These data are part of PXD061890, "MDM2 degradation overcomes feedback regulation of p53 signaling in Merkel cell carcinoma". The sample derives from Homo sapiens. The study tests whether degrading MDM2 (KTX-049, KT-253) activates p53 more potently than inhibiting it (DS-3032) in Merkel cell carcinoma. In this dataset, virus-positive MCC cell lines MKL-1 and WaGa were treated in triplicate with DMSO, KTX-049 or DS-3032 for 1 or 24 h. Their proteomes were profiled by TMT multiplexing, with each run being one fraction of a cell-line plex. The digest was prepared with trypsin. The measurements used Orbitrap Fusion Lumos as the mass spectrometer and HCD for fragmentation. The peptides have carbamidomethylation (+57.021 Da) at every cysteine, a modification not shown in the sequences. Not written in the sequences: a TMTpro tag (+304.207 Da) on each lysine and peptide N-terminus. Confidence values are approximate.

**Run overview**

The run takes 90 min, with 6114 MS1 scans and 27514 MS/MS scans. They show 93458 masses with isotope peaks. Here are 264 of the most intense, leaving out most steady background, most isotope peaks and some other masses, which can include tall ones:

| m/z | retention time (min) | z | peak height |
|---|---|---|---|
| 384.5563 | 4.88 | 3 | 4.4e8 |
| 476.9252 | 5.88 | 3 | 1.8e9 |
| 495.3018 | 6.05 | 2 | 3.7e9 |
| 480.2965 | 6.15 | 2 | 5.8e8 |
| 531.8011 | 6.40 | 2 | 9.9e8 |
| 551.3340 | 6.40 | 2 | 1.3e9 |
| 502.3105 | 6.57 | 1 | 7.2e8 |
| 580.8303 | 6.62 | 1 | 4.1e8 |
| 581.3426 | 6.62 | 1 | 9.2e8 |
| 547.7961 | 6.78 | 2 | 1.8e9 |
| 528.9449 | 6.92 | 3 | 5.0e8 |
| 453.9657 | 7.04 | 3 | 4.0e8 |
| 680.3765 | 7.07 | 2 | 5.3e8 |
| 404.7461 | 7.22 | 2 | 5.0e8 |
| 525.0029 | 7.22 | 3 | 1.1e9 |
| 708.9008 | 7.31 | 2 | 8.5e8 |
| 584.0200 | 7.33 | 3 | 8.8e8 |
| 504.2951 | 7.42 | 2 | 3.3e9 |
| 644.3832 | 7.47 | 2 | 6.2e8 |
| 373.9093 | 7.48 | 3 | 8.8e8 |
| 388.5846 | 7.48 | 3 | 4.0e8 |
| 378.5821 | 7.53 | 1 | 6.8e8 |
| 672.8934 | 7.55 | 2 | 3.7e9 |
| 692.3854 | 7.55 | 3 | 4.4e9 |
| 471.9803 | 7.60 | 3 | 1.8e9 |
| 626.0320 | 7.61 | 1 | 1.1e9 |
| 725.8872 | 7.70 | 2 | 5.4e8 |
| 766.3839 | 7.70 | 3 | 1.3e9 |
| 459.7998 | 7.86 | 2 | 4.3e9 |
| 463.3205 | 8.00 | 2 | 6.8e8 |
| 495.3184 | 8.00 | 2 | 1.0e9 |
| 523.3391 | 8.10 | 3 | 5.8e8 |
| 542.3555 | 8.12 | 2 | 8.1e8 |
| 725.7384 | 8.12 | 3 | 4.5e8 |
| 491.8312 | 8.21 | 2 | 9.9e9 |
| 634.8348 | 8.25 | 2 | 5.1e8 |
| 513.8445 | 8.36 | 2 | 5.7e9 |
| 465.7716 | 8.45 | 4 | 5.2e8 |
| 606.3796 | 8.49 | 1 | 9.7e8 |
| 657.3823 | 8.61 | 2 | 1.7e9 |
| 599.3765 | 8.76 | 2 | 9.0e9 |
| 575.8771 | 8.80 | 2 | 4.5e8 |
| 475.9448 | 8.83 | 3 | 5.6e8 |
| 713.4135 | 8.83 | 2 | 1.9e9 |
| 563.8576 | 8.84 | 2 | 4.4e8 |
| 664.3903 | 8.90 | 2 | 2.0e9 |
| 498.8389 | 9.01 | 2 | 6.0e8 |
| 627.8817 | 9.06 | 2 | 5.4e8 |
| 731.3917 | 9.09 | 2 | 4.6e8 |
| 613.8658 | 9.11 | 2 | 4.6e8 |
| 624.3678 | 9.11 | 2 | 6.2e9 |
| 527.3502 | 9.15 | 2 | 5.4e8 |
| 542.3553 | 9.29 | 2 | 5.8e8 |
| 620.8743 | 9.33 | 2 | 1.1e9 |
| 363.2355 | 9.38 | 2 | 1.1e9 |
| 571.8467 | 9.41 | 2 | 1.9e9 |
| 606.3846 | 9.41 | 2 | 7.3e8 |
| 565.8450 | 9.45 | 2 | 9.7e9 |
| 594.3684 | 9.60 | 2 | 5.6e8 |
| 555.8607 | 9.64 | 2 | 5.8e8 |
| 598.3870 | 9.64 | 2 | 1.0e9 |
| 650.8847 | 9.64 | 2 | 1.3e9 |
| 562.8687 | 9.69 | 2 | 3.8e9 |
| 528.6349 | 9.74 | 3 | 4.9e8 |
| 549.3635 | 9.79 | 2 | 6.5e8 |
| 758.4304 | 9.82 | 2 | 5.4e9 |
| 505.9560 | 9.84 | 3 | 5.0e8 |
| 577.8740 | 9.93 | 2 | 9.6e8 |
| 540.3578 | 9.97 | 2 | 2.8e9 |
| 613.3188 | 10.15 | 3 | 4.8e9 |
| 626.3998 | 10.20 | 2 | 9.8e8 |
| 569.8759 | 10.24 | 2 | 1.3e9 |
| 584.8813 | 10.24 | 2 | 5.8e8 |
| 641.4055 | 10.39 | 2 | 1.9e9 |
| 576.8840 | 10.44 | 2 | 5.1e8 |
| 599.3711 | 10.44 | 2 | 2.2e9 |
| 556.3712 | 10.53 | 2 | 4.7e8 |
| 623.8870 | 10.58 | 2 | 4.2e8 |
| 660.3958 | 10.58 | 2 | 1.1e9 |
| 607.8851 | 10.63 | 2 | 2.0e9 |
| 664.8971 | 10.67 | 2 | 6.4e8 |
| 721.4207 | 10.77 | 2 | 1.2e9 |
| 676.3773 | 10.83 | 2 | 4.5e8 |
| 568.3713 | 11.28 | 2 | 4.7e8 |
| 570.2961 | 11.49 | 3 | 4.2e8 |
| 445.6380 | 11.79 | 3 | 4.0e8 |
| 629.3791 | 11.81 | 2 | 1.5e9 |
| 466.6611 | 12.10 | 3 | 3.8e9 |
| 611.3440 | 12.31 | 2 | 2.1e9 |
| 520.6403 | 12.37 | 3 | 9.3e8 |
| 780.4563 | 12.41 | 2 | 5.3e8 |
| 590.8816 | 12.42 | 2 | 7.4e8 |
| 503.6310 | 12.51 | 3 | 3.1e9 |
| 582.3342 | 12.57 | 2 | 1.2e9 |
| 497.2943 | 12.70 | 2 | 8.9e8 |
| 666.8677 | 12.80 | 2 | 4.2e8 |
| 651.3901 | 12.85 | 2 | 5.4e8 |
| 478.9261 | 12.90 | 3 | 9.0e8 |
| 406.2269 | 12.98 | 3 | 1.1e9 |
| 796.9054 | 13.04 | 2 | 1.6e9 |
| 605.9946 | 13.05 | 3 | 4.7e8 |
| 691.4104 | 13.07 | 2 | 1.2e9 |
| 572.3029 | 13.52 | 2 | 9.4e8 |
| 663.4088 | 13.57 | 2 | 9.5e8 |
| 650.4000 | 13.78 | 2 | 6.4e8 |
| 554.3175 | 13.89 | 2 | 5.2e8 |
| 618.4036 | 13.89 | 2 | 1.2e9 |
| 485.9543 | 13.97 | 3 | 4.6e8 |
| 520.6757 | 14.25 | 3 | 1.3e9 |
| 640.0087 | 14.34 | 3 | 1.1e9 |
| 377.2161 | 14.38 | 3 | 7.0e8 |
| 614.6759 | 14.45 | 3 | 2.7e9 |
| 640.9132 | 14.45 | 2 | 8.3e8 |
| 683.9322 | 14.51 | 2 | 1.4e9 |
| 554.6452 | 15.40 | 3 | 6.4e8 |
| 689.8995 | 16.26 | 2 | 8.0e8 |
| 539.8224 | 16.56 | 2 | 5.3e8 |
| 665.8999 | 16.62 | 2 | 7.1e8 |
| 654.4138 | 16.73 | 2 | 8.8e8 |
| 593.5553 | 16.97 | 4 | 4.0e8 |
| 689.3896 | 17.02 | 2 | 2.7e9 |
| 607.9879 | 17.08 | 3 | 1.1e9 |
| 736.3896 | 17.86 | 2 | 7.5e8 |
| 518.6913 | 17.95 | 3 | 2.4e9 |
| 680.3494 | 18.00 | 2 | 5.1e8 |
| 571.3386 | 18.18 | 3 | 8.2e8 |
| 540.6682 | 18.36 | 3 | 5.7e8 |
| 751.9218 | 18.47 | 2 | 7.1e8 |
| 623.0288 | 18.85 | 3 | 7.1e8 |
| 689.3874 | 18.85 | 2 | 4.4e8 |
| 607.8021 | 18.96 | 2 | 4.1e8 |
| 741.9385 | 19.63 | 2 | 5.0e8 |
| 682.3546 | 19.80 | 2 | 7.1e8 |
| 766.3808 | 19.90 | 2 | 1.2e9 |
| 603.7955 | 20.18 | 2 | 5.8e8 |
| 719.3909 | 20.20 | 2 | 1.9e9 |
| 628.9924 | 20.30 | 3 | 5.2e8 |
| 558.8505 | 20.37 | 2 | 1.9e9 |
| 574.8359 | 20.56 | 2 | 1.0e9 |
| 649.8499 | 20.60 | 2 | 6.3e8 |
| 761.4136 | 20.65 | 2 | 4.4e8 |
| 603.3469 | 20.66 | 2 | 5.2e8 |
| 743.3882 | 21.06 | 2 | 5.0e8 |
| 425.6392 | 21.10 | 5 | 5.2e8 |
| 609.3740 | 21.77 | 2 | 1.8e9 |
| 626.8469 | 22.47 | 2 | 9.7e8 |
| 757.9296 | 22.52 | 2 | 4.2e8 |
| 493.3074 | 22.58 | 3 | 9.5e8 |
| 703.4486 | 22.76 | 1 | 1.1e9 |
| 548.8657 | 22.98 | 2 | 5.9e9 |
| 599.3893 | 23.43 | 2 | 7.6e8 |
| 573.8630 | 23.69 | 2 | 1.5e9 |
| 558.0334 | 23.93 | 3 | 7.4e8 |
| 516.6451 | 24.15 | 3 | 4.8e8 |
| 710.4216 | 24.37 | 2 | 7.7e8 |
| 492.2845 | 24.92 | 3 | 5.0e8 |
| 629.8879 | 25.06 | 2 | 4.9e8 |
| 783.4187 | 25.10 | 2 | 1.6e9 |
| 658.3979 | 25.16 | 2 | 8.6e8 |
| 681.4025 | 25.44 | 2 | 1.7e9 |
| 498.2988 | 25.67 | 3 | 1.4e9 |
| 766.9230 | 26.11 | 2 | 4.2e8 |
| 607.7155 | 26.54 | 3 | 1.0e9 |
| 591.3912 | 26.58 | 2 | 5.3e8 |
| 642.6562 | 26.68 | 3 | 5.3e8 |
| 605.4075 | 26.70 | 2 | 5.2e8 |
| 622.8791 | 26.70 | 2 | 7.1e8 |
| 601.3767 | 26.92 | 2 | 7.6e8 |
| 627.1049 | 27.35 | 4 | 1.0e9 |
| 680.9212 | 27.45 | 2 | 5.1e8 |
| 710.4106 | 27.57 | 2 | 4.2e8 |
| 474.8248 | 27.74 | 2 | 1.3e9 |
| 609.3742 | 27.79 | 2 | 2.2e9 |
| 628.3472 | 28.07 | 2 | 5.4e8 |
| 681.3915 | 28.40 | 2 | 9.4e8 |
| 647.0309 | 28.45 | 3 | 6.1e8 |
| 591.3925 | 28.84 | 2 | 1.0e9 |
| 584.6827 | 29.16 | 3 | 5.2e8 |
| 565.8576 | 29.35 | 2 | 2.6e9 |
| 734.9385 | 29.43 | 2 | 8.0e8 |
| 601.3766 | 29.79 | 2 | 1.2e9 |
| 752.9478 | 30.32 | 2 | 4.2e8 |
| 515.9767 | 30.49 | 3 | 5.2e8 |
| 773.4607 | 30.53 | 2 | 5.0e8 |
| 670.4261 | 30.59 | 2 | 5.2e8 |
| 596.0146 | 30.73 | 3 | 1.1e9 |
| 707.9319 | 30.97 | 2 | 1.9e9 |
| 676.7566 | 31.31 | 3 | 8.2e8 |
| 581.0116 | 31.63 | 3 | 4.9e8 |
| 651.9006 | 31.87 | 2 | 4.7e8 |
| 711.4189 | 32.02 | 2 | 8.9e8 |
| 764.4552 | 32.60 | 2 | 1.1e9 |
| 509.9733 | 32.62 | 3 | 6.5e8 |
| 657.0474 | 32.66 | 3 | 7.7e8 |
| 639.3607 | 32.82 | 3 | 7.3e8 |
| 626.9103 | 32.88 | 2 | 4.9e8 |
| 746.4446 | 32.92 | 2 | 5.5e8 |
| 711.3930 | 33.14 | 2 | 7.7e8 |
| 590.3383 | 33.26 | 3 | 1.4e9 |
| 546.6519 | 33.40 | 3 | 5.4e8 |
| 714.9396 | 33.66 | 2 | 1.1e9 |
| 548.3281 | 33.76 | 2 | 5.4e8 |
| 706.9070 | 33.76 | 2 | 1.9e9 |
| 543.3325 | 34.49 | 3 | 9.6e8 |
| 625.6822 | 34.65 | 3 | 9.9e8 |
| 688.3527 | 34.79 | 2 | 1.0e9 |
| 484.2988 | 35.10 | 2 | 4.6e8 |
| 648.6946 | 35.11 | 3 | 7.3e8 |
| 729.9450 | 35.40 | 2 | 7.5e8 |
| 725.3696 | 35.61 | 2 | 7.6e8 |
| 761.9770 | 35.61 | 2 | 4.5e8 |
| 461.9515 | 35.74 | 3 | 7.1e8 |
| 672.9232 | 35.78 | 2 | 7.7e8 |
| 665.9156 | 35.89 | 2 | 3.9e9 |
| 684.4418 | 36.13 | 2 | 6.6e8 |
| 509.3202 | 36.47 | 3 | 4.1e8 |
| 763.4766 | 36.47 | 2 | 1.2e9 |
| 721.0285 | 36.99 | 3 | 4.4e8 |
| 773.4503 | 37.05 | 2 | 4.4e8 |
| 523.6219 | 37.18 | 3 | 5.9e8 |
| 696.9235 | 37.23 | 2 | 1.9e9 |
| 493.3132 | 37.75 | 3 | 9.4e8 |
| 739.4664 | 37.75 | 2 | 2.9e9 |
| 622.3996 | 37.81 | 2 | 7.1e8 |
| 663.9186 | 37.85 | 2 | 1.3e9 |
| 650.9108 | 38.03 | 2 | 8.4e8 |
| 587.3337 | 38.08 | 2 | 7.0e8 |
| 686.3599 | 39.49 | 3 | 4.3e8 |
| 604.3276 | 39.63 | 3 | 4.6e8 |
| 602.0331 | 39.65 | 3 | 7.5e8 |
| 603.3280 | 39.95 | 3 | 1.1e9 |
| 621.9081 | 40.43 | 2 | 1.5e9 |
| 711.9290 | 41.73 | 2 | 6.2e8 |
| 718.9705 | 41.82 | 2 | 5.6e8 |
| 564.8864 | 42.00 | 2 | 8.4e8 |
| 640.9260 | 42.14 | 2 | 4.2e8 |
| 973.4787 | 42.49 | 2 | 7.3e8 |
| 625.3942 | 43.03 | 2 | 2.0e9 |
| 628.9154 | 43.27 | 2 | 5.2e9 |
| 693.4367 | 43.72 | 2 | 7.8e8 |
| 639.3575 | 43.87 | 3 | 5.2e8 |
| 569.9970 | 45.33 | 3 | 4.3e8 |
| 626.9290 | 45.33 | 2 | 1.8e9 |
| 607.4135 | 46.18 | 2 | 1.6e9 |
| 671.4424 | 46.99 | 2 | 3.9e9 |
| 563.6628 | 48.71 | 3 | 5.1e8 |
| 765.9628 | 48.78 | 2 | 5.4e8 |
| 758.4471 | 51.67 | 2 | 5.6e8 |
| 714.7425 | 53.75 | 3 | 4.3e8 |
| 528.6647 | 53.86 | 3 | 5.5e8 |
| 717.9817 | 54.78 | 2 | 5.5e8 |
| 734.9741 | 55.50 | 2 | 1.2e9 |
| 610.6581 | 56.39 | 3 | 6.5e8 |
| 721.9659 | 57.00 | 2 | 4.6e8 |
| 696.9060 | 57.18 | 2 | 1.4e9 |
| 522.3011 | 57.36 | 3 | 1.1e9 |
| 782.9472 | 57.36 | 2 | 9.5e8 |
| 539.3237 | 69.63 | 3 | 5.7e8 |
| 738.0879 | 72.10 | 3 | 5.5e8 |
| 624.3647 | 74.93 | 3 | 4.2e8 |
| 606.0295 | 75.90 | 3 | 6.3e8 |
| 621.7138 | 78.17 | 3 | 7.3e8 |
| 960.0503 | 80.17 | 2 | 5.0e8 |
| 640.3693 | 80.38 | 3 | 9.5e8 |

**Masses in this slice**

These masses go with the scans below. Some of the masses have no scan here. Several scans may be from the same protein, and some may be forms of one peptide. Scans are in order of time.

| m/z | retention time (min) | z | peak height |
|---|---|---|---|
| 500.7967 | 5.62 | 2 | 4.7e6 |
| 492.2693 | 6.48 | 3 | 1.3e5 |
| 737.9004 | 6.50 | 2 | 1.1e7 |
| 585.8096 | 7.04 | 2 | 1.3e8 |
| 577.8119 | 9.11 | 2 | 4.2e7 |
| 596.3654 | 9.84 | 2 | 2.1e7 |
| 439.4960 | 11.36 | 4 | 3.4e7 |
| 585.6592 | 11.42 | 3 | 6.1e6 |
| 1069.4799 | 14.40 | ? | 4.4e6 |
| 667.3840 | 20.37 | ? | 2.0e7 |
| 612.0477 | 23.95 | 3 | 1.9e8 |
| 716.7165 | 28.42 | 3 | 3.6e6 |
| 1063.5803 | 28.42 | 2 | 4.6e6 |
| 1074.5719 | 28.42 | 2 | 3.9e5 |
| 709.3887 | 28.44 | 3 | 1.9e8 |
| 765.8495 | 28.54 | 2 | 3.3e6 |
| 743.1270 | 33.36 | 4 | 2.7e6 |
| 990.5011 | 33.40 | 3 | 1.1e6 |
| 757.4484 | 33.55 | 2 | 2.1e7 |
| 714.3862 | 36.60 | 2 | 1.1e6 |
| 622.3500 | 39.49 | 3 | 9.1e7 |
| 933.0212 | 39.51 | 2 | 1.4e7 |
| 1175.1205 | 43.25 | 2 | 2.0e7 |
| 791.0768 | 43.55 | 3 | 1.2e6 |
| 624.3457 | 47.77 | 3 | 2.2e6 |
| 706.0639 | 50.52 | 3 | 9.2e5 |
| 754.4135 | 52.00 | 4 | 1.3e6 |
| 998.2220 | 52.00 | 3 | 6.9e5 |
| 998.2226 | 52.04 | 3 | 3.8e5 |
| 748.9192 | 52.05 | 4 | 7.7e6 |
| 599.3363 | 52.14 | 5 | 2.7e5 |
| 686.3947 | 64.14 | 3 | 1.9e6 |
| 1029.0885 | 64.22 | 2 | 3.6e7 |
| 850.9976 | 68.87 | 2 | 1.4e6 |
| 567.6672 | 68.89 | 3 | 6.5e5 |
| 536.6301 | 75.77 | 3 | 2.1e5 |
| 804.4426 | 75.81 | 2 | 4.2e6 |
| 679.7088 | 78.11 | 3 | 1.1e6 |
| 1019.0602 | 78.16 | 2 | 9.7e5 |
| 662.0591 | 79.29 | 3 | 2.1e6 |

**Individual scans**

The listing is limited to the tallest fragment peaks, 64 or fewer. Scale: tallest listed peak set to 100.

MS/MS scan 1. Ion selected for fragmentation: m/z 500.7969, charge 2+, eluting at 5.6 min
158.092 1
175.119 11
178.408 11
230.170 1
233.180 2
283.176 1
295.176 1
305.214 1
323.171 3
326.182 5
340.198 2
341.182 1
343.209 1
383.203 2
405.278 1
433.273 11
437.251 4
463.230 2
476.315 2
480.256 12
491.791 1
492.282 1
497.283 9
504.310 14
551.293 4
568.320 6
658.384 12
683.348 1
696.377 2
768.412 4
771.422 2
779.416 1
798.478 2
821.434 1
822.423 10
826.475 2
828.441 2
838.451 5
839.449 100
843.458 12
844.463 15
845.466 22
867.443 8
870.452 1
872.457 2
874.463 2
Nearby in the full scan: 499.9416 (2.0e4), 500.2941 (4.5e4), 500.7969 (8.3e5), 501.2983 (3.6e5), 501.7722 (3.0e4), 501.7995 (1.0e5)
Fragment assignments:
y1-17: 158.092
y1: 175.119
whole tag: 305.214
internal-APGP: 323.171
y3-17: 326.182
y3: 343.209
y4-17: 383.203
a1: 405.278
b1: 433.273
a2: 476.315
y5-17: 480.256
precursor-18^2: 491.791
precursor-17^2: 492.282
y5: 497.283
b2: 504.310
y6-17: 551.293
y6: 568.320
b4: 658.384
a6: 798.478
b6: 826.475
Peptide candidates:
1) QAPGPAR, 0.95
Protein: Keratin, type I cytoskeletal 17 (KRT17, Q04695) (or a close relative)

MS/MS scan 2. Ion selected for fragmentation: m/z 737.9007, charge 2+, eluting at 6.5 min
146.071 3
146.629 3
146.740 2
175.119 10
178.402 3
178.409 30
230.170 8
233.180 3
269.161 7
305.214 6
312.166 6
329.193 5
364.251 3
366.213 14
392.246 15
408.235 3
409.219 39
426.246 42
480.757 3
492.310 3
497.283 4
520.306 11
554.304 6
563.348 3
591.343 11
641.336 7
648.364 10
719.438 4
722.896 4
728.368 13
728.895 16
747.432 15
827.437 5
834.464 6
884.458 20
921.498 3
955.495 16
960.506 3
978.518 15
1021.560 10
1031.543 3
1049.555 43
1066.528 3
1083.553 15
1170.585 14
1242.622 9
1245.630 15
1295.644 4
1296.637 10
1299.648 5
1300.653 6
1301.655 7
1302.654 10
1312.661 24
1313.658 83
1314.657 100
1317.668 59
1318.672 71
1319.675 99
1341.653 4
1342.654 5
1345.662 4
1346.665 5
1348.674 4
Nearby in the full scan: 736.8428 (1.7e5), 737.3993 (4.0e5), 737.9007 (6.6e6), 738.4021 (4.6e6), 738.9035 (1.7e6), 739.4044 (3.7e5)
Fragment assignments:
y1: 175.119
whole tag: 305.214
y3-17: 312.166
y3: 329.193
a1: 364.251
b1: 392.246
y4-18: 408.235
y4-17: 409.219
y4: 426.246
a2: 492.310
y5: 497.283
b2: 520.306
y6: 554.304
a3: 563.348
b3: 591.343
y7: 641.336
b4: 648.364
a5: 719.438
y8: 728.368
precursor-18^2: 728.895
b5: 747.432
y9: 827.437
b6: 834.464
y10: 884.458
b7: 921.498
y11: 955.495
b8-18: 960.506
b8: 978.518
a9: 1021.560
b9-18: 1031.543
b9: 1049.555
y12-17: 1066.528
y12: 1083.553
Peptide candidates:
1) SQAGVSSGAPPGR, 0.99
Protein: Nuclear mitotic apparatus protein 1 (NUMA1, Q14980)

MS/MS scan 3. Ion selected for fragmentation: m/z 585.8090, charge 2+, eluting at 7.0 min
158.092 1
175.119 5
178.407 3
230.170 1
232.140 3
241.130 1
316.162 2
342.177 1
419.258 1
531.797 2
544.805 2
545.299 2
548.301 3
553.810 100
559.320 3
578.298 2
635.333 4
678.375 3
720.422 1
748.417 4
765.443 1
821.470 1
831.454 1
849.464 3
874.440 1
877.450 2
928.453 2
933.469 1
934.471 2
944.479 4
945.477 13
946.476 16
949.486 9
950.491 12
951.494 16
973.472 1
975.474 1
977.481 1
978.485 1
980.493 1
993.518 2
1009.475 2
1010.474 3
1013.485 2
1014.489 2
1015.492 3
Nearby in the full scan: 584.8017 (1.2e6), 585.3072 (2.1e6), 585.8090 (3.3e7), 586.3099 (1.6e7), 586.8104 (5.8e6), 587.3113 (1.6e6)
Fragment assignments:
y1-17: 158.092
y1: 175.119
b1: 419.258
b2: 548.301
precursor-64^2: 553.810
y5-64: 559.320
b3: 635.333
a4: 720.422
b4: 748.417
a5: 821.470
b5-18: 831.454
b5: 849.464
b6-18: 978.485
Peptide candidates:
1) NESLTM[+15.9949]R, 0.90
Protein: Nuclear mitotic apparatus protein 1 (NUMA1, Q14980)

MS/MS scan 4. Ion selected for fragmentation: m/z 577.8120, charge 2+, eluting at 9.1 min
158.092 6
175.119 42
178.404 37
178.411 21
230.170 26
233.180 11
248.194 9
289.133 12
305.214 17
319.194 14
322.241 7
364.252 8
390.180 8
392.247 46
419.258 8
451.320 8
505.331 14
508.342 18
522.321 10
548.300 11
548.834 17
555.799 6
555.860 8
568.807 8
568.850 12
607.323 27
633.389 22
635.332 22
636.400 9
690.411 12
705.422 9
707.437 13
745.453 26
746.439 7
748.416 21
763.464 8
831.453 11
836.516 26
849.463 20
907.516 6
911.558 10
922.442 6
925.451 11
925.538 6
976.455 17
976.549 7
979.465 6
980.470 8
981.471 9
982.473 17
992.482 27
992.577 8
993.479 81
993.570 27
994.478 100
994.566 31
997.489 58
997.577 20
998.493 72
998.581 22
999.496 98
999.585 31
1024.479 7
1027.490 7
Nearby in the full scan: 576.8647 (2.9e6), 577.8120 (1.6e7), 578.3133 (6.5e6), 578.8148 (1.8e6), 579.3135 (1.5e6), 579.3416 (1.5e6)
Relative to scan 3, this peptide measures about 15.99 Da lighter. Shared peaks include scan 3's b1, b2, b3, b4, b5 and y1.
Fragment assignments:
y1-17: 158.092
y1: 175.119
y2-17: 289.133
whole tag: 305.214
y3-17: 390.180
b1: 419.258
b2: 548.300
precursor-18^2: 568.807
y5: 607.323
b3: 635.332
b4: 748.416
b5-18: 831.453
b5: 849.463
Peptide candidates:
1) NESLTMR, 0.90
Protein: Nuclear mitotic apparatus protein 1 (NUMA1, Q14980)

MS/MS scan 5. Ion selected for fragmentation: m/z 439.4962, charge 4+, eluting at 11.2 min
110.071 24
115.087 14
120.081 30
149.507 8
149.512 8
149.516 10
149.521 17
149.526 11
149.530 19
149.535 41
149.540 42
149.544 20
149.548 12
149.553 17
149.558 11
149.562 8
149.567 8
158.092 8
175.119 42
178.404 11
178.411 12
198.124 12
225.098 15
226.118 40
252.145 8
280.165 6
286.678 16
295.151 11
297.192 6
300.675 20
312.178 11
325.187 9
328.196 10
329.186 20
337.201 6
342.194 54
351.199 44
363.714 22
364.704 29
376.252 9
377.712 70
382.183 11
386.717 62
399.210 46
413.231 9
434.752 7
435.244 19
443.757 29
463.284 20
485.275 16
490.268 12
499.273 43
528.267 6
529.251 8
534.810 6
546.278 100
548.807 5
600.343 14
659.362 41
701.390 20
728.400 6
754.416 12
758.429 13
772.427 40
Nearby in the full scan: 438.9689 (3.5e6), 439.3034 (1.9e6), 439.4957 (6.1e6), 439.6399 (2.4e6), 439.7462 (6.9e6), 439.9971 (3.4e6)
Fragment assignments:
H immonium: 110.071
F immonium: 120.081
y1-17: 158.092
y1: 175.119
internal-PQ-28: 198.124
internal-SH: 225.098
internal-PQ: 226.118
y2-17: 295.151
b3^2: 300.675
y2: 312.178
internal-PQV: 325.187
b4-18^2: 342.194
b4^2: 351.199
b1: 376.252
b5-18^2: 377.712
y3-17: 382.183
b5^2: 386.717
y3: 399.210
b6^2: 435.244
b2: 463.284
b7-18^2: 490.268
b7^2: 499.273
y4-18: 528.267
y4-17: 529.251
y4: 546.278
b8^2: 548.807
b3: 600.343
y5: 659.362
b4: 701.390
b5-18: 754.416
y6: 758.429
b5: 772.427
Peptide candidates:
1) ASHTAPQVLFSHR, 0.99
Protein: Actin-related protein 2/3 complex subunit 2 (ARPC2, O15144)

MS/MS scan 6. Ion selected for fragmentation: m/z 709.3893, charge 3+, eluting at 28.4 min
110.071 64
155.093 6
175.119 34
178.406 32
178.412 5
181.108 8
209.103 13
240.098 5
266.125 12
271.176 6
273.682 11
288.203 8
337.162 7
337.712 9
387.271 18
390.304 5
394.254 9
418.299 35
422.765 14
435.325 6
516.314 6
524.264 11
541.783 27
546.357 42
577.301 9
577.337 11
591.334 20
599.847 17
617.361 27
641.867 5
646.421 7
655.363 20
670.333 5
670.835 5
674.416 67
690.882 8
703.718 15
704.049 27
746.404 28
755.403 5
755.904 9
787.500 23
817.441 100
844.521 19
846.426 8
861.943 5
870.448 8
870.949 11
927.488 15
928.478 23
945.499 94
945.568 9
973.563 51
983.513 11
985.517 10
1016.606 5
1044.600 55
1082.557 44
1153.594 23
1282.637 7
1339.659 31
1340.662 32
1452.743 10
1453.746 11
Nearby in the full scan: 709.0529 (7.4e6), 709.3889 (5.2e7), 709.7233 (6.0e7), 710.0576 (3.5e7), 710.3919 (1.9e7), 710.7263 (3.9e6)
Fragment assignments:
H immonium: 110.071
y1: 175.119
internal-AH-28: 181.108
internal-AH: 209.103
internal-HQ: 266.125
y2-17: 271.176
y2: 288.203
internal-AHQ: 337.162
y3: 387.271
a1: 390.304
b1: 418.299
y4: 516.314
y9^2: 541.783
b2: 546.357
y10^2: 577.301
b8^2: 591.334
y5: 617.361
a3: 646.421
b9^2: 655.363
y12^2: 670.333
y12^2 M+1: 670.835
b3: 674.416
b10^2: 690.882
precursor-17^3: 703.718
precursor-17^3 M+1: 704.049
y6: 746.404
b11^2: 755.403
b11^2 M+1: 755.904
b4: 787.500
y7: 817.441
b5: 844.521
y15-17^2: 846.426
b13^2: 870.448
b13^2 M+1: 870.949
y8-18: 927.488
y8-17: 928.478
y8: 945.499
a6: 945.568
b6: 973.563
a7: 1016.606
b7: 1044.600
y9: 1082.557
y10: 1153.594
y11: 1282.637
y12: 1339.659
y12 M+1: 1340.662
y13: 1452.743
y13 M+1: 1453.746
Peptide candidates:
1) LQQLGEAHQAETEVLR, 0.99
Protein: Nuclear mitotic apparatus protein 1 (NUMA1, Q14980)

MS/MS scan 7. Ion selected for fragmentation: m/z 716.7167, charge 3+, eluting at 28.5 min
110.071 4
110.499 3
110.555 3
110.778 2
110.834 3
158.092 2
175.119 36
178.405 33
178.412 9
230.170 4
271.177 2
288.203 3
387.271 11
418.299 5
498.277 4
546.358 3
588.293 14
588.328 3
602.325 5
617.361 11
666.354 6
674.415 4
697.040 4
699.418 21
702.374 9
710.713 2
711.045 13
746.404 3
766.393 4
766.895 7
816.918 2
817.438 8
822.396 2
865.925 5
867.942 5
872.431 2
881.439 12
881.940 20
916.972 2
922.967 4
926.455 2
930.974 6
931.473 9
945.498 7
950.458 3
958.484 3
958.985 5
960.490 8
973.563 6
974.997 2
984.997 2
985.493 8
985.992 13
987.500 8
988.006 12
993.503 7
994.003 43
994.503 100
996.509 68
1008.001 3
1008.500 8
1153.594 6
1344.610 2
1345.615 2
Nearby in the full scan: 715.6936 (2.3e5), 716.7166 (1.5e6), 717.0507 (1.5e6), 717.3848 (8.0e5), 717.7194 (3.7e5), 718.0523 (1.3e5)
Relative to scan 6, the neutral mass is about 21.98 Da heavier. The peaks in common include scan 6's y1, y2, y3, y5, y6, y7, y8 and y10. Moved by the same mass, divided by the ion's charge: scan 6's b8^2 to 602.325, b9^2 to 666.354, b11^2 to 766.393, b13^2 to 881.439.
Fragment assignments:
H immonium: 110.071
y1-17: 158.092
y1: 175.119
y2-17: 271.177
y2: 288.203
y3: 387.271
b1: 418.299
b2: 546.358
b8^2: 602.325
y5: 617.361
b9^2: 666.354
b3: 674.415
precursor-18^3: 710.713
precursor-17^3: 711.045
y6: 746.404
b11^2: 766.393
b11^2 M+1: 766.895
b12^2: 816.918
y7: 817.438
y15^2: 865.925
b13-18^2: 872.431
b13^2: 881.439
b13^2 M+1: 881.940
b14^2: 930.974
b14^2 M+1: 931.473
y8: 945.498
y10: 1153.594
y12-17: 1344.610
y12-17 M+1: 1345.615
Peptide candidates:
1) LQQLGEAHQAETEVLR, carrying a sodium ion in place of a proton (+21.982 Da) at an undetermined site, 0.90
Protein: Nuclear mitotic apparatus protein 1 (NUMA1, Q14980)

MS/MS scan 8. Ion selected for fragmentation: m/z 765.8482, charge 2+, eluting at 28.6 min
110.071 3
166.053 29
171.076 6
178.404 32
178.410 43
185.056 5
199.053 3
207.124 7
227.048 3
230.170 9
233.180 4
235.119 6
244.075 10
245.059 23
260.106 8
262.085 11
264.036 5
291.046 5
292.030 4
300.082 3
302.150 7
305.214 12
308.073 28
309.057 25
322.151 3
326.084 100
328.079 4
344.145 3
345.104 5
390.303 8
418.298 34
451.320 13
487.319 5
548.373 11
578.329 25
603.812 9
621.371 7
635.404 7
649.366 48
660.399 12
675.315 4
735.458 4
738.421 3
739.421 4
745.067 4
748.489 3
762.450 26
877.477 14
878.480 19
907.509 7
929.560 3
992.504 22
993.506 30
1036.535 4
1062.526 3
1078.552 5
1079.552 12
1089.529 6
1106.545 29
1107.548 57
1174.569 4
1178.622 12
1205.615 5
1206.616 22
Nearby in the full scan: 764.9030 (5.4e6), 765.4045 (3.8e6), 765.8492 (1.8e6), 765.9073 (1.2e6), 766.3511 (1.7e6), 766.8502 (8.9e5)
Fragment assignments:
y1: 166.053
y2-64: 262.085
whole tag: 305.214
y2-18: 308.073
y2: 326.084
internal-LDD: 344.145
internal-DDN: 345.104
a1: 390.303
b1: 418.298
b2: 578.329
a3: 621.371
b3: 649.366
b4: 762.450
b5: 877.477
b6: 992.504
a7: 1078.552
b7-17: 1089.529
b7: 1106.545
b8: 1205.615
Peptide candidates:
1) ICALDDNVCM[+15.9949], 0.99
Protein: Proteasome subunit alpha type-7 (PSMA7, O14818)

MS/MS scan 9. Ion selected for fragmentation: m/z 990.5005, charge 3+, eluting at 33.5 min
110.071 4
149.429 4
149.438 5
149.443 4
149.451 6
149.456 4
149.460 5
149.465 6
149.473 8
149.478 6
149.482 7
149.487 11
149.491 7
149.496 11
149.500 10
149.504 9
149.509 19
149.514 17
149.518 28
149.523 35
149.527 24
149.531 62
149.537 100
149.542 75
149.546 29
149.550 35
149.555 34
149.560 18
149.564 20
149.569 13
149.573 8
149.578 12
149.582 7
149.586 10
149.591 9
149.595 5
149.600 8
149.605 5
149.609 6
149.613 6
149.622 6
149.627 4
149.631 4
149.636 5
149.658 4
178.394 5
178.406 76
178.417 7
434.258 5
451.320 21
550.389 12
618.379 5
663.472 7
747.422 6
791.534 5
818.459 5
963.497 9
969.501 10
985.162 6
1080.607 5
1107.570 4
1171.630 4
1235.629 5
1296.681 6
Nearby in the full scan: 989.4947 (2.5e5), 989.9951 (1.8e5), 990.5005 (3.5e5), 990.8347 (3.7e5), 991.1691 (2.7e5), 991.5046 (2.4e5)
Fragment assignments:
H immonium: 110.071
b1: 434.258
y1: 451.320
y2: 550.389
b3: 618.379
y3: 663.472
b4: 747.422
y4: 791.534
b5: 818.459
y6: 1080.607
b8: 1107.570
b9-64: 1171.630
b9: 1235.629
y8: 1296.681
Peptide candidates:
1) ELAEAM[+15.9949]AAQHTAESECEQLVK, 0.90
Protein: Nuclear mitotic apparatus protein 1 (NUMA1, Q14980)

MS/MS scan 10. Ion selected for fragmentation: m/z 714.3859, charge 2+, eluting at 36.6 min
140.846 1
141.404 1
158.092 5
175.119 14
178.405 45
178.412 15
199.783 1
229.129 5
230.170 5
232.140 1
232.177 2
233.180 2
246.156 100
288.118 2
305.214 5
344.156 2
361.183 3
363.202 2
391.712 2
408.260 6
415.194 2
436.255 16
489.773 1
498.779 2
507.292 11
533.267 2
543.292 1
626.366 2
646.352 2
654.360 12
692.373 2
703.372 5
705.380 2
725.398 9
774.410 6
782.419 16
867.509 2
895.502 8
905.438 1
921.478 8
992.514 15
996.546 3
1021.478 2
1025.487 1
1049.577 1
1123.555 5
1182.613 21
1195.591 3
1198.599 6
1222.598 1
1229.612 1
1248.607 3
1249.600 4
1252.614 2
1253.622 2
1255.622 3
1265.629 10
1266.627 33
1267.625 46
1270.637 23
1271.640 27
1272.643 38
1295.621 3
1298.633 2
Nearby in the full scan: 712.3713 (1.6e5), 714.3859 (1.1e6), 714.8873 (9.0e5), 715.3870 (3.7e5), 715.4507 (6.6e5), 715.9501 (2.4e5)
Fragment assignments:
y1-17: 158.092
y1: 175.119
y2-17: 229.129
y2: 246.156
internal-TAD: 288.118
whole tag: 305.214
y3-17: 344.156
y3: 361.183
a1: 408.260
y4-17: 415.194
b1: 436.255
b2: 507.292
y5: 533.267
a3: 626.366
y6: 646.352
b3: 654.360
y7: 703.372
precursor-18^2: 705.380
b4: 725.398
y8: 774.410
b5: 782.419
a6: 867.509
b6: 895.502
y9: 921.478
y10: 992.514
b7: 996.546
b8-18: 1049.577
b9: 1182.613
Peptide candidates:
1) MAFAGLTADAR, 0.99
Protein: Proteasome subunit alpha type-7 (PSMA7, O14818) (or a close relative)

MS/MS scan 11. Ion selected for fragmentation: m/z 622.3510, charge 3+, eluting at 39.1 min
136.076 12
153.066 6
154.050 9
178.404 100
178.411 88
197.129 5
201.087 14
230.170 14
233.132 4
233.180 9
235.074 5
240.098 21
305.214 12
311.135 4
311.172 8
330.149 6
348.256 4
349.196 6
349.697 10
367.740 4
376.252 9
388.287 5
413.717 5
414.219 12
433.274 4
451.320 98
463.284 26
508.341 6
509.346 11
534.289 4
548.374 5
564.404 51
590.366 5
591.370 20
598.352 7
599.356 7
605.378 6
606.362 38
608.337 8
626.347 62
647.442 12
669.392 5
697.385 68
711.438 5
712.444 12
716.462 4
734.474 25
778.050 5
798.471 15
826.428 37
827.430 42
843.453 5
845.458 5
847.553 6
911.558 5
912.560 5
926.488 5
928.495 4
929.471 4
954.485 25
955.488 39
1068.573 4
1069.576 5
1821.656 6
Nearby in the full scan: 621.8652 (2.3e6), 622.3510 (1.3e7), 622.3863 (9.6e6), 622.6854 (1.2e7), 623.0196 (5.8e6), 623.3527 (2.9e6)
Fragment assignments:
Y immonium: 136.076
internal-AE: 201.087
internal-SM[+15.9949]: 235.074
whole tag: 305.214
a1: 348.256
b1: 376.252
y1: 451.320
b2: 463.284
y2: 564.404
a3: 598.352
b3-18: 608.337
b3: 626.347
y3-64: 647.442
a4: 669.392
b4: 697.385
y3: 711.438
y4-64: 734.474
y4: 798.471
b5: 826.428
y5-64: 847.553
y5: 911.558
y5 M+1: 912.560
a6: 926.488
b6: 954.485
Peptide candidates:
1) ASYAEQLSM[+15.9949]LK, 0.99
Protein: Nuclear mitotic apparatus protein 1 (NUMA1, Q14980)

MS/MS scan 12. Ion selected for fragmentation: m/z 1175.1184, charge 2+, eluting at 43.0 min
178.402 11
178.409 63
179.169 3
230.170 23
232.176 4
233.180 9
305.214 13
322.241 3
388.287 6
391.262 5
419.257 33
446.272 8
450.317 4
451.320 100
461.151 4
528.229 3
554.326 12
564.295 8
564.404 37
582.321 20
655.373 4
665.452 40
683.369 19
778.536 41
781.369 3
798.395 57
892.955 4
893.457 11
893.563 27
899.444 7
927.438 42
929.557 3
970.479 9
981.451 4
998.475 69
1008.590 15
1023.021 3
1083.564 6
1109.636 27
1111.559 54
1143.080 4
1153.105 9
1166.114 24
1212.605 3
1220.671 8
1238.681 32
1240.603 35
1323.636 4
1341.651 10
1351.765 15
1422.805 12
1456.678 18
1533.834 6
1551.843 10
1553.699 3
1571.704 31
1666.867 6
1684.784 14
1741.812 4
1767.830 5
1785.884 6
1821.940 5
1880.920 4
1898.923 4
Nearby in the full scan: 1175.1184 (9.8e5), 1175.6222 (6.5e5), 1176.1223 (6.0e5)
Fragment assignments:
whole tag: 305.214
a1: 391.262
b1: 419.257
y1: 451.320
internal-ETDD: 461.151
a2: 554.326
y2: 564.404
b2: 582.321
a3: 655.373
y3: 665.452
b3: 683.369
y4: 778.536
b4-17: 781.369
b4: 798.395
y5: 893.563
a5: 899.444
b5: 927.438
a6: 970.479
b6-17: 981.451
b6: 998.475
y6: 1008.590
a7: 1083.564
y7: 1109.636
b7: 1111.559
precursor-18^2: 1166.114
a8: 1212.605
y8-18: 1220.671
y8: 1238.681
b8: 1240.603
b9-18: 1323.636
b9: 1341.651
y9: 1351.765
y10: 1422.805
b10: 1456.678
y11-18: 1533.834
y11: 1551.843
b11-18: 1553.699
b11: 1571.704
y12: 1666.867
b12: 1684.784
b13-18: 1767.830
b14-18: 1880.920
b14: 1898.923
Peptide candidates:
1) NYTDEAIETDDLTIK, 0.99
Protein: Proteasome subunit alpha type-7 (PSMA7, O14818)

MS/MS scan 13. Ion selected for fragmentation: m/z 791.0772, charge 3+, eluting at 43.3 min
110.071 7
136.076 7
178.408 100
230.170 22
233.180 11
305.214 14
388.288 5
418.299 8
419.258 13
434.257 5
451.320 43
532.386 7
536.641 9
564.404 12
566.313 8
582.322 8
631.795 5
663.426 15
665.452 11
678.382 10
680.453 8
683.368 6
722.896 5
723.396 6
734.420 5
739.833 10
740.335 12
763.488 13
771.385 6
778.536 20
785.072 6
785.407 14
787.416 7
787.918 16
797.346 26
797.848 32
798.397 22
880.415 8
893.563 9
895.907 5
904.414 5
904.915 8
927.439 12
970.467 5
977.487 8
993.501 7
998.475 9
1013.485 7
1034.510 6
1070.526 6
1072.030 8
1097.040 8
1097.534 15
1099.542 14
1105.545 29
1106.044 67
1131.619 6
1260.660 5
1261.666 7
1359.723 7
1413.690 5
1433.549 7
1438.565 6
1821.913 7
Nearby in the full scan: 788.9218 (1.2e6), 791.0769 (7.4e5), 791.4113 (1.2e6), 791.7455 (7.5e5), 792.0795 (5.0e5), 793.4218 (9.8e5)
Compared with scan 12, the neutral mass is about 21.99 Da heavier. Shared peaks include scan 12's b3, b4, b5, b6, y1, y2, y3 and y4. Shifted by that mass: that scan's y7 to 1131.619, y8 to 1260.660.
Fragment assignments:
Y immonium: 136.076
whole tag: 305.214
b1: 419.258
y1: 451.320
y2: 564.404
y7^2: 566.313
b2: 582.322
y3: 665.452
b3: 683.368
y10^2: 722.896
y10^2 M+1: 723.396
y4: 778.536
precursor-18^3: 785.072
precursor-17^3: 785.407
y11^2: 787.416
b4: 798.397
b5: 927.439
b6: 998.475
y7: 1131.619
y8: 1260.660
y8 M+1: 1261.666
Peptide candidates:
1) NYTDEAIETDDLTIK + a sodium ion in place of a proton (+21.982 Da) (site open), 0.90
Protein: Proteasome subunit alpha type-7 (PSMA7, O14818)

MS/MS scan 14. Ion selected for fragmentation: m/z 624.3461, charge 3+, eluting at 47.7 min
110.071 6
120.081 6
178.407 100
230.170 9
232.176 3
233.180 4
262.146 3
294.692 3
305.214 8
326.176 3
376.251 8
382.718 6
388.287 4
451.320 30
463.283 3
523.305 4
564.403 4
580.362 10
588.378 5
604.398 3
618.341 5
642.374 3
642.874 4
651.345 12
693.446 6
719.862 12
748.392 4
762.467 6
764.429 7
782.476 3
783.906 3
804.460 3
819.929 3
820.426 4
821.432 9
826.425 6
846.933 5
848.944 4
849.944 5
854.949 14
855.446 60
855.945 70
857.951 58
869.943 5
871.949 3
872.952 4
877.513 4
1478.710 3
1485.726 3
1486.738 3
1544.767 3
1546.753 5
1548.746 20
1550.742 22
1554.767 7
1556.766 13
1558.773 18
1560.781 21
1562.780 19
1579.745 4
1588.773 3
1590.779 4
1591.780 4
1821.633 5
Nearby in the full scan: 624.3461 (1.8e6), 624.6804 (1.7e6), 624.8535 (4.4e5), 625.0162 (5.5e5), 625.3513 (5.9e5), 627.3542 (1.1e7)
Fragment assignments: -
Peptide candidates: unknown

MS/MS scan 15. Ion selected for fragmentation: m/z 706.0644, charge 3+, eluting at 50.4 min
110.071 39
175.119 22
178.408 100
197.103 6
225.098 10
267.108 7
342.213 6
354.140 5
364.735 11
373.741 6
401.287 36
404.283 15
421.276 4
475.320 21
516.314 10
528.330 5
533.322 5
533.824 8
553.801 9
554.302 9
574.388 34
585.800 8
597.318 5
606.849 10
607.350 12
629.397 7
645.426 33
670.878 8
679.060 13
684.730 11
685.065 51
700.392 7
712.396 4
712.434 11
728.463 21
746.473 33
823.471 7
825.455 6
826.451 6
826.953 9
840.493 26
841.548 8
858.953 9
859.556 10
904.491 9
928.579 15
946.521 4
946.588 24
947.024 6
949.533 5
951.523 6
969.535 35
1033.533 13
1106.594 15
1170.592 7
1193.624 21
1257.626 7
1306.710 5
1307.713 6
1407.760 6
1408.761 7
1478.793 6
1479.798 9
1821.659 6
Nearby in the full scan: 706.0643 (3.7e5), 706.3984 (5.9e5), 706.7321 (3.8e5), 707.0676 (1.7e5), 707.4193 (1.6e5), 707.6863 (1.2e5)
Fragment assignments:
H immonium: 110.071
y1: 175.119
internal-SH-28: 197.103
internal-SH: 225.098
internal-HE: 267.108
internal-SHE: 354.140
y3: 401.287
b1: 404.283
b2: 475.320
y4: 516.314
b8-18^2: 533.322
y9-64^2: 553.801
y9-64^2 M+1: 554.302
b3: 574.388
y9^2: 585.800
b9^2: 606.849
b9^2 M+1: 607.350
y5: 629.397
b4: 645.426
b10^2: 670.878
precursor-64^3: 684.730
precursor-17^3: 700.392
y6-64: 712.434
b5-18: 728.463
b5: 746.473
y7-64: 840.493
b6-18: 841.548
b6: 859.556
y7: 904.491
b7-18: 928.579
b7: 946.588
y8-64: 969.535
y8: 1033.533
y9-64: 1106.594
y9: 1170.592
y10-64: 1193.624
y10: 1257.626
y11-64: 1306.710
y11-64 M+1: 1307.713
y12-64: 1407.760
y12-64 M+1: 1408.761
y13-64: 1478.793
y13-64 M+1: 1479.798
Peptide candidates:
1) VAVATLSHEQM[+15.9949]IDLLR, 0.99
Protein: Signal-induced proliferation-associated 1-like protein 1 (SIPA1L1, O43166)

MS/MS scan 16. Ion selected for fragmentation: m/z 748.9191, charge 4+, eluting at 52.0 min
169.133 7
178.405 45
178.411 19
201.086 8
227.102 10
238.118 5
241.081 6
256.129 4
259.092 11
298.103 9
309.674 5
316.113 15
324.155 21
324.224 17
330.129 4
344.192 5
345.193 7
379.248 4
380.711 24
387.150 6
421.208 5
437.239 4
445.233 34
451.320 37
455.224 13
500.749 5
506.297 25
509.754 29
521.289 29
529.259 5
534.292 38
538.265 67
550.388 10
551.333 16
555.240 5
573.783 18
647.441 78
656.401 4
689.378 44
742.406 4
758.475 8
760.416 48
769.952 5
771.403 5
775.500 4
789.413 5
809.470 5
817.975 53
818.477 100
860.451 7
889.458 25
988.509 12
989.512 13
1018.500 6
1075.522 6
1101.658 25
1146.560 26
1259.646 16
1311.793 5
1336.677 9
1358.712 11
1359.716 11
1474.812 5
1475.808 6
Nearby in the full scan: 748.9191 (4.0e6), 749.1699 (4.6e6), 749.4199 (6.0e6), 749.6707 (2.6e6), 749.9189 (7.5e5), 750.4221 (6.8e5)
Fragment assignments:
internal-AE: 201.086
internal-EP: 227.102
internal-PGT-18: 238.118
internal-EE-18: 241.081
internal-PGT: 256.129
internal-EE: 259.092
internal-EEG-18: 298.103
internal-EEG: 316.113
internal-PPE: 324.155
y3^2: 324.224
internal-AEE: 330.129
internal-AEEG: 387.150
internal-PPEP: 421.208
internal-PEPI: 437.239
y1: 451.320
internal-PGTAQ: 455.224
b2: 521.289
internal-PPEPI: 534.292
y2: 550.388
y8^2: 551.333
internal-PAAEEG: 555.240
y3: 647.441
y10^2: 656.401
b4: 689.378
b5-18: 742.406
y4-17: 758.475
b5: 760.416
y4: 775.500
y13^2: 817.975
y13^2 M+1: 818.477
b6: 889.458
b7: 1018.500
b8: 1075.522
y8: 1101.658
b9: 1146.560
b10: 1259.646
y10: 1311.793
b11: 1358.712
b11 M+1: 1359.716
Peptide candidates:
1) SEPAAEEGALVPPEPIPGTAQPVK, 0.99
Protein: Tether containing UBX domain for GLUT4 (ASPSCR1, Q9BZE9)

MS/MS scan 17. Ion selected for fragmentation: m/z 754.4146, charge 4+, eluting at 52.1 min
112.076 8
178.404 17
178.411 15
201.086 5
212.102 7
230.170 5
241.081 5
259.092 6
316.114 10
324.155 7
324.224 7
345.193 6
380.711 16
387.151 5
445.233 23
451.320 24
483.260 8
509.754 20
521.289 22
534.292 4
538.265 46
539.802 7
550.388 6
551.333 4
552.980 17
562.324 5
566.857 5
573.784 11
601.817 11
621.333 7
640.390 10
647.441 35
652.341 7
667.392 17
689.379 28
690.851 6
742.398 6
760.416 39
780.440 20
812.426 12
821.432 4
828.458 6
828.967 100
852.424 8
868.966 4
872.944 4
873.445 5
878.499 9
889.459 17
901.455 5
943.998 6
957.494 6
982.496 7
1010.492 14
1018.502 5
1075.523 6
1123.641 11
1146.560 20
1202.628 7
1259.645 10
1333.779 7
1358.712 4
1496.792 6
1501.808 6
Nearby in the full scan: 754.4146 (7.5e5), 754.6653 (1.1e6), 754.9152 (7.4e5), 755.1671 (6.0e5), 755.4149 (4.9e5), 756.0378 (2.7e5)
Fragment assignments: -
Peptide candidates: no peptide assigned

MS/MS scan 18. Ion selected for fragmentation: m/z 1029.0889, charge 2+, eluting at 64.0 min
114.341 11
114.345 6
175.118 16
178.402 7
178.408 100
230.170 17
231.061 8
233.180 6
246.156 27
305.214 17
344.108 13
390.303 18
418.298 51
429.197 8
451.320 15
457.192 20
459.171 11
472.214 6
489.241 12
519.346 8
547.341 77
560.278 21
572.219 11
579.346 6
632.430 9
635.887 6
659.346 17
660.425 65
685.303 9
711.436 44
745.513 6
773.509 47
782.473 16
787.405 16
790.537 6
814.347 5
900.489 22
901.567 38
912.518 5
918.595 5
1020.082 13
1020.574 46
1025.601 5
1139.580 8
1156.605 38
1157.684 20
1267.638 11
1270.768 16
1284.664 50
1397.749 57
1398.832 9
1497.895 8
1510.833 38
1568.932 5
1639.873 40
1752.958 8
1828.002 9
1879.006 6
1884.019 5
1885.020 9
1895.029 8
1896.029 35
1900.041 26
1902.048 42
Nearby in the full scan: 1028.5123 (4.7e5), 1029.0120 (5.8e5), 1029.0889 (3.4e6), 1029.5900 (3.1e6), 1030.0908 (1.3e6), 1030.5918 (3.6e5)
Fragment assignments:
y1: 175.118
y2: 246.156
whole tag: 305.214
a1: 390.303
b1: 418.298
y4-17: 472.214
y4: 489.241
a2: 519.346
b2: 547.341
y5: 560.278
a3: 632.430
y6: 659.346
b3: 660.425
a4: 745.513
b4: 773.509
y7: 787.405
y8: 900.489
b5: 901.567
precursor-18^2: 1020.082
precursor-17^2: 1020.574
y10-17: 1139.580
y10: 1156.605
b7: 1157.684
y11-17: 1267.638
b8: 1270.768
y11: 1284.664
y12: 1397.749
b9: 1398.832
b10: 1497.895
y13: 1510.833
b11: 1568.932
y14: 1639.873
Peptide candidates:
1) LEILQQQLQVANEAR, 0.99
Protein: Nuclear mitotic apparatus protein 1 (NUMA1, Q14980)

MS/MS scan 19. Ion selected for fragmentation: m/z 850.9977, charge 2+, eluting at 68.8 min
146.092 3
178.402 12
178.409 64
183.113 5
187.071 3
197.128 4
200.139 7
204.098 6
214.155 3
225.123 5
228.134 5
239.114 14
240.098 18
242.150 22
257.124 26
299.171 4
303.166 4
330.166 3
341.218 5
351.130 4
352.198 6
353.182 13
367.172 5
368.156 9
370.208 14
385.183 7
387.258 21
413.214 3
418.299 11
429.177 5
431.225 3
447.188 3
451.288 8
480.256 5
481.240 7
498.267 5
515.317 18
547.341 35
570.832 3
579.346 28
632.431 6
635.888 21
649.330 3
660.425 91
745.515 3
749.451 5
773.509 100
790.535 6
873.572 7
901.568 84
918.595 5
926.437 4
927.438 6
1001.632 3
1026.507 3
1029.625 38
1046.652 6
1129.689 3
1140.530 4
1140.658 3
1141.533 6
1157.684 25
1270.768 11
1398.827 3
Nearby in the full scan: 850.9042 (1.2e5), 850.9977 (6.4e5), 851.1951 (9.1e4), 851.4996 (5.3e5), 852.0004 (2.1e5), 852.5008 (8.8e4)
Relative to scan 18, the neutral mass is about 356.18 Da lighter. Recurring here: scan 18's b1, b2, b3, b4, b5, b7, b8 and b9. Moved by the same mass: that scan's y5 to 204.098 (y2 here), y6 to 303.166 (y3 here), y7 to 431.225 (y4 here).
Fragment assignments:
y2-17: 187.071
internal-QV-28: 200.139
y2: 204.098
internal-LQ-28: 214.155
internal-QV: 228.134
internal-LQ: 242.150
internal-QQ: 257.124
internal-QVA: 299.171
y3: 303.166
internal-LQV: 341.218
internal-LQQ: 370.208
internal-QQQ: 385.183
y4-18: 413.214
b1: 418.299
y4: 431.225
internal-LQQQ: 498.267
b2: 547.341
a3: 632.431
b3: 660.425
a4: 745.515
b4: 773.509
a5: 873.572
b5: 901.568
a6: 1001.632
b6: 1029.625
a7: 1129.689
b7-17: 1140.658
b7: 1157.684
b8: 1270.768
b9: 1398.827
Peptide candidates:
1) LEILQQQLQVAN, 0.99
Protein: Nuclear mitotic apparatus protein 1 (NUMA1, Q14980)

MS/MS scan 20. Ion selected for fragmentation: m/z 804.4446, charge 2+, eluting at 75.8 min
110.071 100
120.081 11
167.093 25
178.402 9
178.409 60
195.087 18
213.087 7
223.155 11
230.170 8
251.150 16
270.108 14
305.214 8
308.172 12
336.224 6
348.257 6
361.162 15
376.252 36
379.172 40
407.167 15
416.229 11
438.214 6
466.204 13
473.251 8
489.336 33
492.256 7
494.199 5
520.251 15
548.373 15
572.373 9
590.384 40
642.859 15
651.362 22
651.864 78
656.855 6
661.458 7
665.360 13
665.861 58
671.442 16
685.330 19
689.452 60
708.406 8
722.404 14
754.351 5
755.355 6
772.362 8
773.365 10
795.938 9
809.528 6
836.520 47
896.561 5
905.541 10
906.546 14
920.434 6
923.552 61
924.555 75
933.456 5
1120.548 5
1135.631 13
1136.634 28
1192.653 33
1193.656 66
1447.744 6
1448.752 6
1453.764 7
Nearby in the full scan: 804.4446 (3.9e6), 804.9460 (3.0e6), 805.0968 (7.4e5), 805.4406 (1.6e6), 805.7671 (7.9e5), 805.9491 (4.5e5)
Fragment assignments:
H immonium: 110.071
F immonium: 120.081
internal-GH-28: 167.093
internal-GH: 195.087
internal-PD: 213.087
internal-HL-28: 223.155
internal-HL: 251.150
internal-PDG: 270.108
whole tag: 305.214
internal-GHL: 308.172
a1: 348.257
b1: 376.252
internal-PDGH: 407.167
y3: 416.229
y4: 473.251
b2: 489.336
internal-PDGHL: 520.251
b3-18: 572.373
b3: 590.384
a4: 661.458
b10^2: 665.360
b4-18: 671.442
y6: 685.330
b4: 689.452
y7-18: 754.351
y7: 772.362
b5: 836.520
b6-18: 905.541
b6: 923.552
b8: 1135.631
b9: 1192.653
Peptide candidates:
1) AITVFSPDGHLF, 0.99
Protein: Proteasome subunit alpha type-7 (PSMA7, O14818) (or a close relative)

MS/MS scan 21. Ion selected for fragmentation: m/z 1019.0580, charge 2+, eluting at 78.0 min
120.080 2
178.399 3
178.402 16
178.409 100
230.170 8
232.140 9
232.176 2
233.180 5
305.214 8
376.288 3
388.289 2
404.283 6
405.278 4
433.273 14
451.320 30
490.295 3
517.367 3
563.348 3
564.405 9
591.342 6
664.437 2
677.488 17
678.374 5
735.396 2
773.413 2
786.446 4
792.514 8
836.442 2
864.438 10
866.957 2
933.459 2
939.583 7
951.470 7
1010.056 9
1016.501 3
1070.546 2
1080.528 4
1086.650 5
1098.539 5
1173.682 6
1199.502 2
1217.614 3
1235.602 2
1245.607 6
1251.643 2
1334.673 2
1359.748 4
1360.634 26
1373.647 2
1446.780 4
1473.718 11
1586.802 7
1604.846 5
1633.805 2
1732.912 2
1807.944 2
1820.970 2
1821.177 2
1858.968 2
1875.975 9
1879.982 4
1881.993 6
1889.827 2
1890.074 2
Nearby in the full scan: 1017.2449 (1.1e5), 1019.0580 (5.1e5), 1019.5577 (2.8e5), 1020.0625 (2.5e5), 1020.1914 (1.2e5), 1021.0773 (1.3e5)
Fragment assignments:
F immonium: 120.080
whole tag: 305.214
a1: 405.278
b1: 433.273
y1: 451.320
b2: 490.295
a3: 563.348
y2: 564.405
b3: 591.342
y3: 677.488
b4: 678.374
b5: 735.396
y4: 792.514
a6: 836.442
b6: 864.438
b7-18: 933.459
y5: 939.583
b7: 951.470
precursor-18^2: 1010.056
a8: 1070.546
b8-18: 1080.528
y6: 1086.650
b8: 1098.539
y7: 1173.682
a9: 1217.614
b9: 1245.607
y9: 1359.748
b10: 1360.634
y10: 1446.780
b11: 1473.718
b12: 1586.802
y12: 1604.846
Peptide candidates:
1) QGTSGESFFDLLK, 0.99
Protein: Signal-induced proliferation-associated 1-like protein 1 (SIPA1L1, O43166)

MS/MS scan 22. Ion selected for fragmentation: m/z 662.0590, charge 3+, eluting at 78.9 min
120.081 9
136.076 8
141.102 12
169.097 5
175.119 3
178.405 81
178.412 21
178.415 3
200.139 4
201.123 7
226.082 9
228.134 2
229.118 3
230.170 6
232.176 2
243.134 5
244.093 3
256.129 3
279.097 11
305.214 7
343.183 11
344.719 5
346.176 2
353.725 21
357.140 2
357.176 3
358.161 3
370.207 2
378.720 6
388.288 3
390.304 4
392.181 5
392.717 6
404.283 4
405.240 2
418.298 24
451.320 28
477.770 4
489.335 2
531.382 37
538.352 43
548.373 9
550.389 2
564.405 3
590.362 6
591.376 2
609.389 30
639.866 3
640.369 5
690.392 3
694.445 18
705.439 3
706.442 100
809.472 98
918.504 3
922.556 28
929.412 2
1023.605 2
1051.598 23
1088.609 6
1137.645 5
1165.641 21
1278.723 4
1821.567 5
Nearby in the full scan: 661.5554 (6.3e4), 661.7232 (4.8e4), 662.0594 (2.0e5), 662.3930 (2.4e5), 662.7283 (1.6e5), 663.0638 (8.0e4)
Fragment assignments:
Y immonium: 136.076
internal-PA-28: 141.102
internal-PA: 169.097
internal-NL-28: 200.139
internal-DL-28: 201.123
internal-EN-18: 226.082
internal-NL: 228.134
internal-DL: 229.118
internal-LE: 243.134
internal-EN: 244.093
internal-PAS: 256.129
internal-YD: 279.097
whole tag: 305.214
y4-18^2: 344.719
y4^2: 353.725
internal-LEN: 357.176
internal-DLE: 358.161
a1: 390.304
internal-LYD: 392.181
b1: 418.298
y1: 451.320
b2: 531.382
y2: 538.352
y3-18: 591.376
y3: 609.389
b3: 694.445
y4: 706.442
b4: 809.472
b5: 922.556
a6: 1023.605
b6: 1051.598
a7: 1137.645
b7: 1165.641
b8: 1278.723
Peptide candidates:
1) LLYDLENLPASK, 0.99
Protein: Actin-related protein 2/3 complex subunit 2 (ARPC2, O15144)

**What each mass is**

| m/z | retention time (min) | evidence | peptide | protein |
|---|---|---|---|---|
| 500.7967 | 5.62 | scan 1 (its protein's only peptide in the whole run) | QAPGPAR | KRT17 (or a close relative) (rests on one peptide) |
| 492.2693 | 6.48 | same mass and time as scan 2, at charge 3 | SQAGVSSGAPPGR | NUMA1 |
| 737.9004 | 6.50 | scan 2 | SQAGVSSGAPPGR | NUMA1 |
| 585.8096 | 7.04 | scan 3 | NESLTM[+15.9949]R | NUMA1 |
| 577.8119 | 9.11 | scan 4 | NESLTMR | NUMA1 |
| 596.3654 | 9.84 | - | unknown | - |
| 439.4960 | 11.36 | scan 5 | ASHTAPQVLFSHR | ARPC2 |
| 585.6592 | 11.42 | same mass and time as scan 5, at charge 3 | ASHTAPQVLFSHR | ARPC2 |
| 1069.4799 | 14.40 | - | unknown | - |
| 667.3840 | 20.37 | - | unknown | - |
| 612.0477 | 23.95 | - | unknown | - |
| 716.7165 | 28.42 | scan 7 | LQQLGEAHQAETEVLR with a sodium ion in place of a proton (+21.982 Da); the site is not settled | NUMA1 |
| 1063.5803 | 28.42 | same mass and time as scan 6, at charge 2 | LQQLGEAHQAETEVLR | NUMA1 |
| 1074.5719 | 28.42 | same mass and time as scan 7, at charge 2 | LQQLGEAHQAETEVLR plus a sodium ion in place of a proton (+21.982 Da), site not determined | NUMA1 |
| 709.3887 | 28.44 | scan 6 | LQQLGEAHQAETEVLR | NUMA1 |
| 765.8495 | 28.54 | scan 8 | ICALDDNVCM[+15.9949] | PSMA7 |
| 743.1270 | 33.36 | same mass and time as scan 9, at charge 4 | ELAEAM[+15.9949]AAQHTAESECEQLVK | NUMA1 |
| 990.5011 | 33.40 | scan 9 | ELAEAM[+15.9949]AAQHTAESECEQLVK | NUMA1 |
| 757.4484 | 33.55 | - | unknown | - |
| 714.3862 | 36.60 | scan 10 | MAFAGLTADAR | PSMA7 (or a close relative) |
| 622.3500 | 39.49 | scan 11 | ASYAEQLSM[+15.9949]LK | NUMA1 |
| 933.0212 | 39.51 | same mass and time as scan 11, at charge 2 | ASYAEQLSM[+15.9949]LK | NUMA1 |
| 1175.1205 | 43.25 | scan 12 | NYTDEAIETDDLTIK | PSMA7 |
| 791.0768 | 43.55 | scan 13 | NYTDEAIETDDLTIK, carrying a sodium ion in place of a proton (+21.982 Da) at an undetermined site | PSMA7 |
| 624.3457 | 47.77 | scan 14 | unknown | - |
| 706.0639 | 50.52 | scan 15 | VAVATLSHEQM[+15.9949]IDLLR | SIPA1L1 |
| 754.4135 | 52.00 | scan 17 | unknown | - |
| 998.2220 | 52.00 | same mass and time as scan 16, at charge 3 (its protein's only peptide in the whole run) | SEPAAEEGALVPPEPIPGTAQPVK | ASPSCR1 (rests on one peptide) |
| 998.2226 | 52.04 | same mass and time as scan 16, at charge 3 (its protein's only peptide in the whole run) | SEPAAEEGALVPPEPIPGTAQPVK | ASPSCR1 (rests on one peptide) |
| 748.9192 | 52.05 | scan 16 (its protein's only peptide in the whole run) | SEPAAEEGALVPPEPIPGTAQPVK | ASPSCR1 (rests on one peptide) |
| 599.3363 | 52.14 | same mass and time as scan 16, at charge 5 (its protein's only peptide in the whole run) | SEPAAEEGALVPPEPIPGTAQPVK | ASPSCR1 (rests on one peptide) |
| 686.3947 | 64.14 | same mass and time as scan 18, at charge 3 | LEILQQQLQVANEAR | NUMA1 |
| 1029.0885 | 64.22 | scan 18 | LEILQQQLQVANEAR | NUMA1 |
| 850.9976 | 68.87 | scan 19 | LEILQQQLQVAN | NUMA1 |
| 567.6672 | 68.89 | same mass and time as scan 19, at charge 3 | LEILQQQLQVAN | NUMA1 |
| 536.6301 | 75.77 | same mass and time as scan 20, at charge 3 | AITVFSPDGHLF | PSMA7 (or a close relative) |
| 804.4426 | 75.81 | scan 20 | AITVFSPDGHLF | PSMA7 (or a close relative) |
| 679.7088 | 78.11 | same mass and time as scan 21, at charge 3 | QGTSGESFFDLLK | SIPA1L1 |
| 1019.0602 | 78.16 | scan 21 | QGTSGESFFDLLK | SIPA1L1 |
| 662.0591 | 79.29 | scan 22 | LLYDLENLPASK | ARPC2 |

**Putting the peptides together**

- Scans 2, 3, 4, 6, 7, 9, 11, 18 and 19: 7 peptides of Nuclear mitotic apparatus protein 1 (NUMA1, Q14980). These scans cover residues 285-291, 617-631, 771-786, 788-808, 1431-1441 and 1887-1899 of its 2115 residues.
- Scans 5 and 22: 2 peptides of Actin-related protein 2/3 complex subunit 2 (ARPC2, O15144). These scans cover residues 95-106 and 191-203 of its 300 residues.
- Scans 8, 10, 12, 13 and 20: 4 peptides of Proteasome subunit alpha type-7 (PSMA7, O14818). These scans cover residues 6-17, 62-81 and 175-189 of its 248 residues. 2 of the peptides could also come from a close relative.
- Scans 15 and 21: 2 peptides of Signal-induced proliferation-associated 1-like protein 1 (SIPA1L1, O43166). These scans cover residues 215-227 and 1000-1015 of its 1804 residues.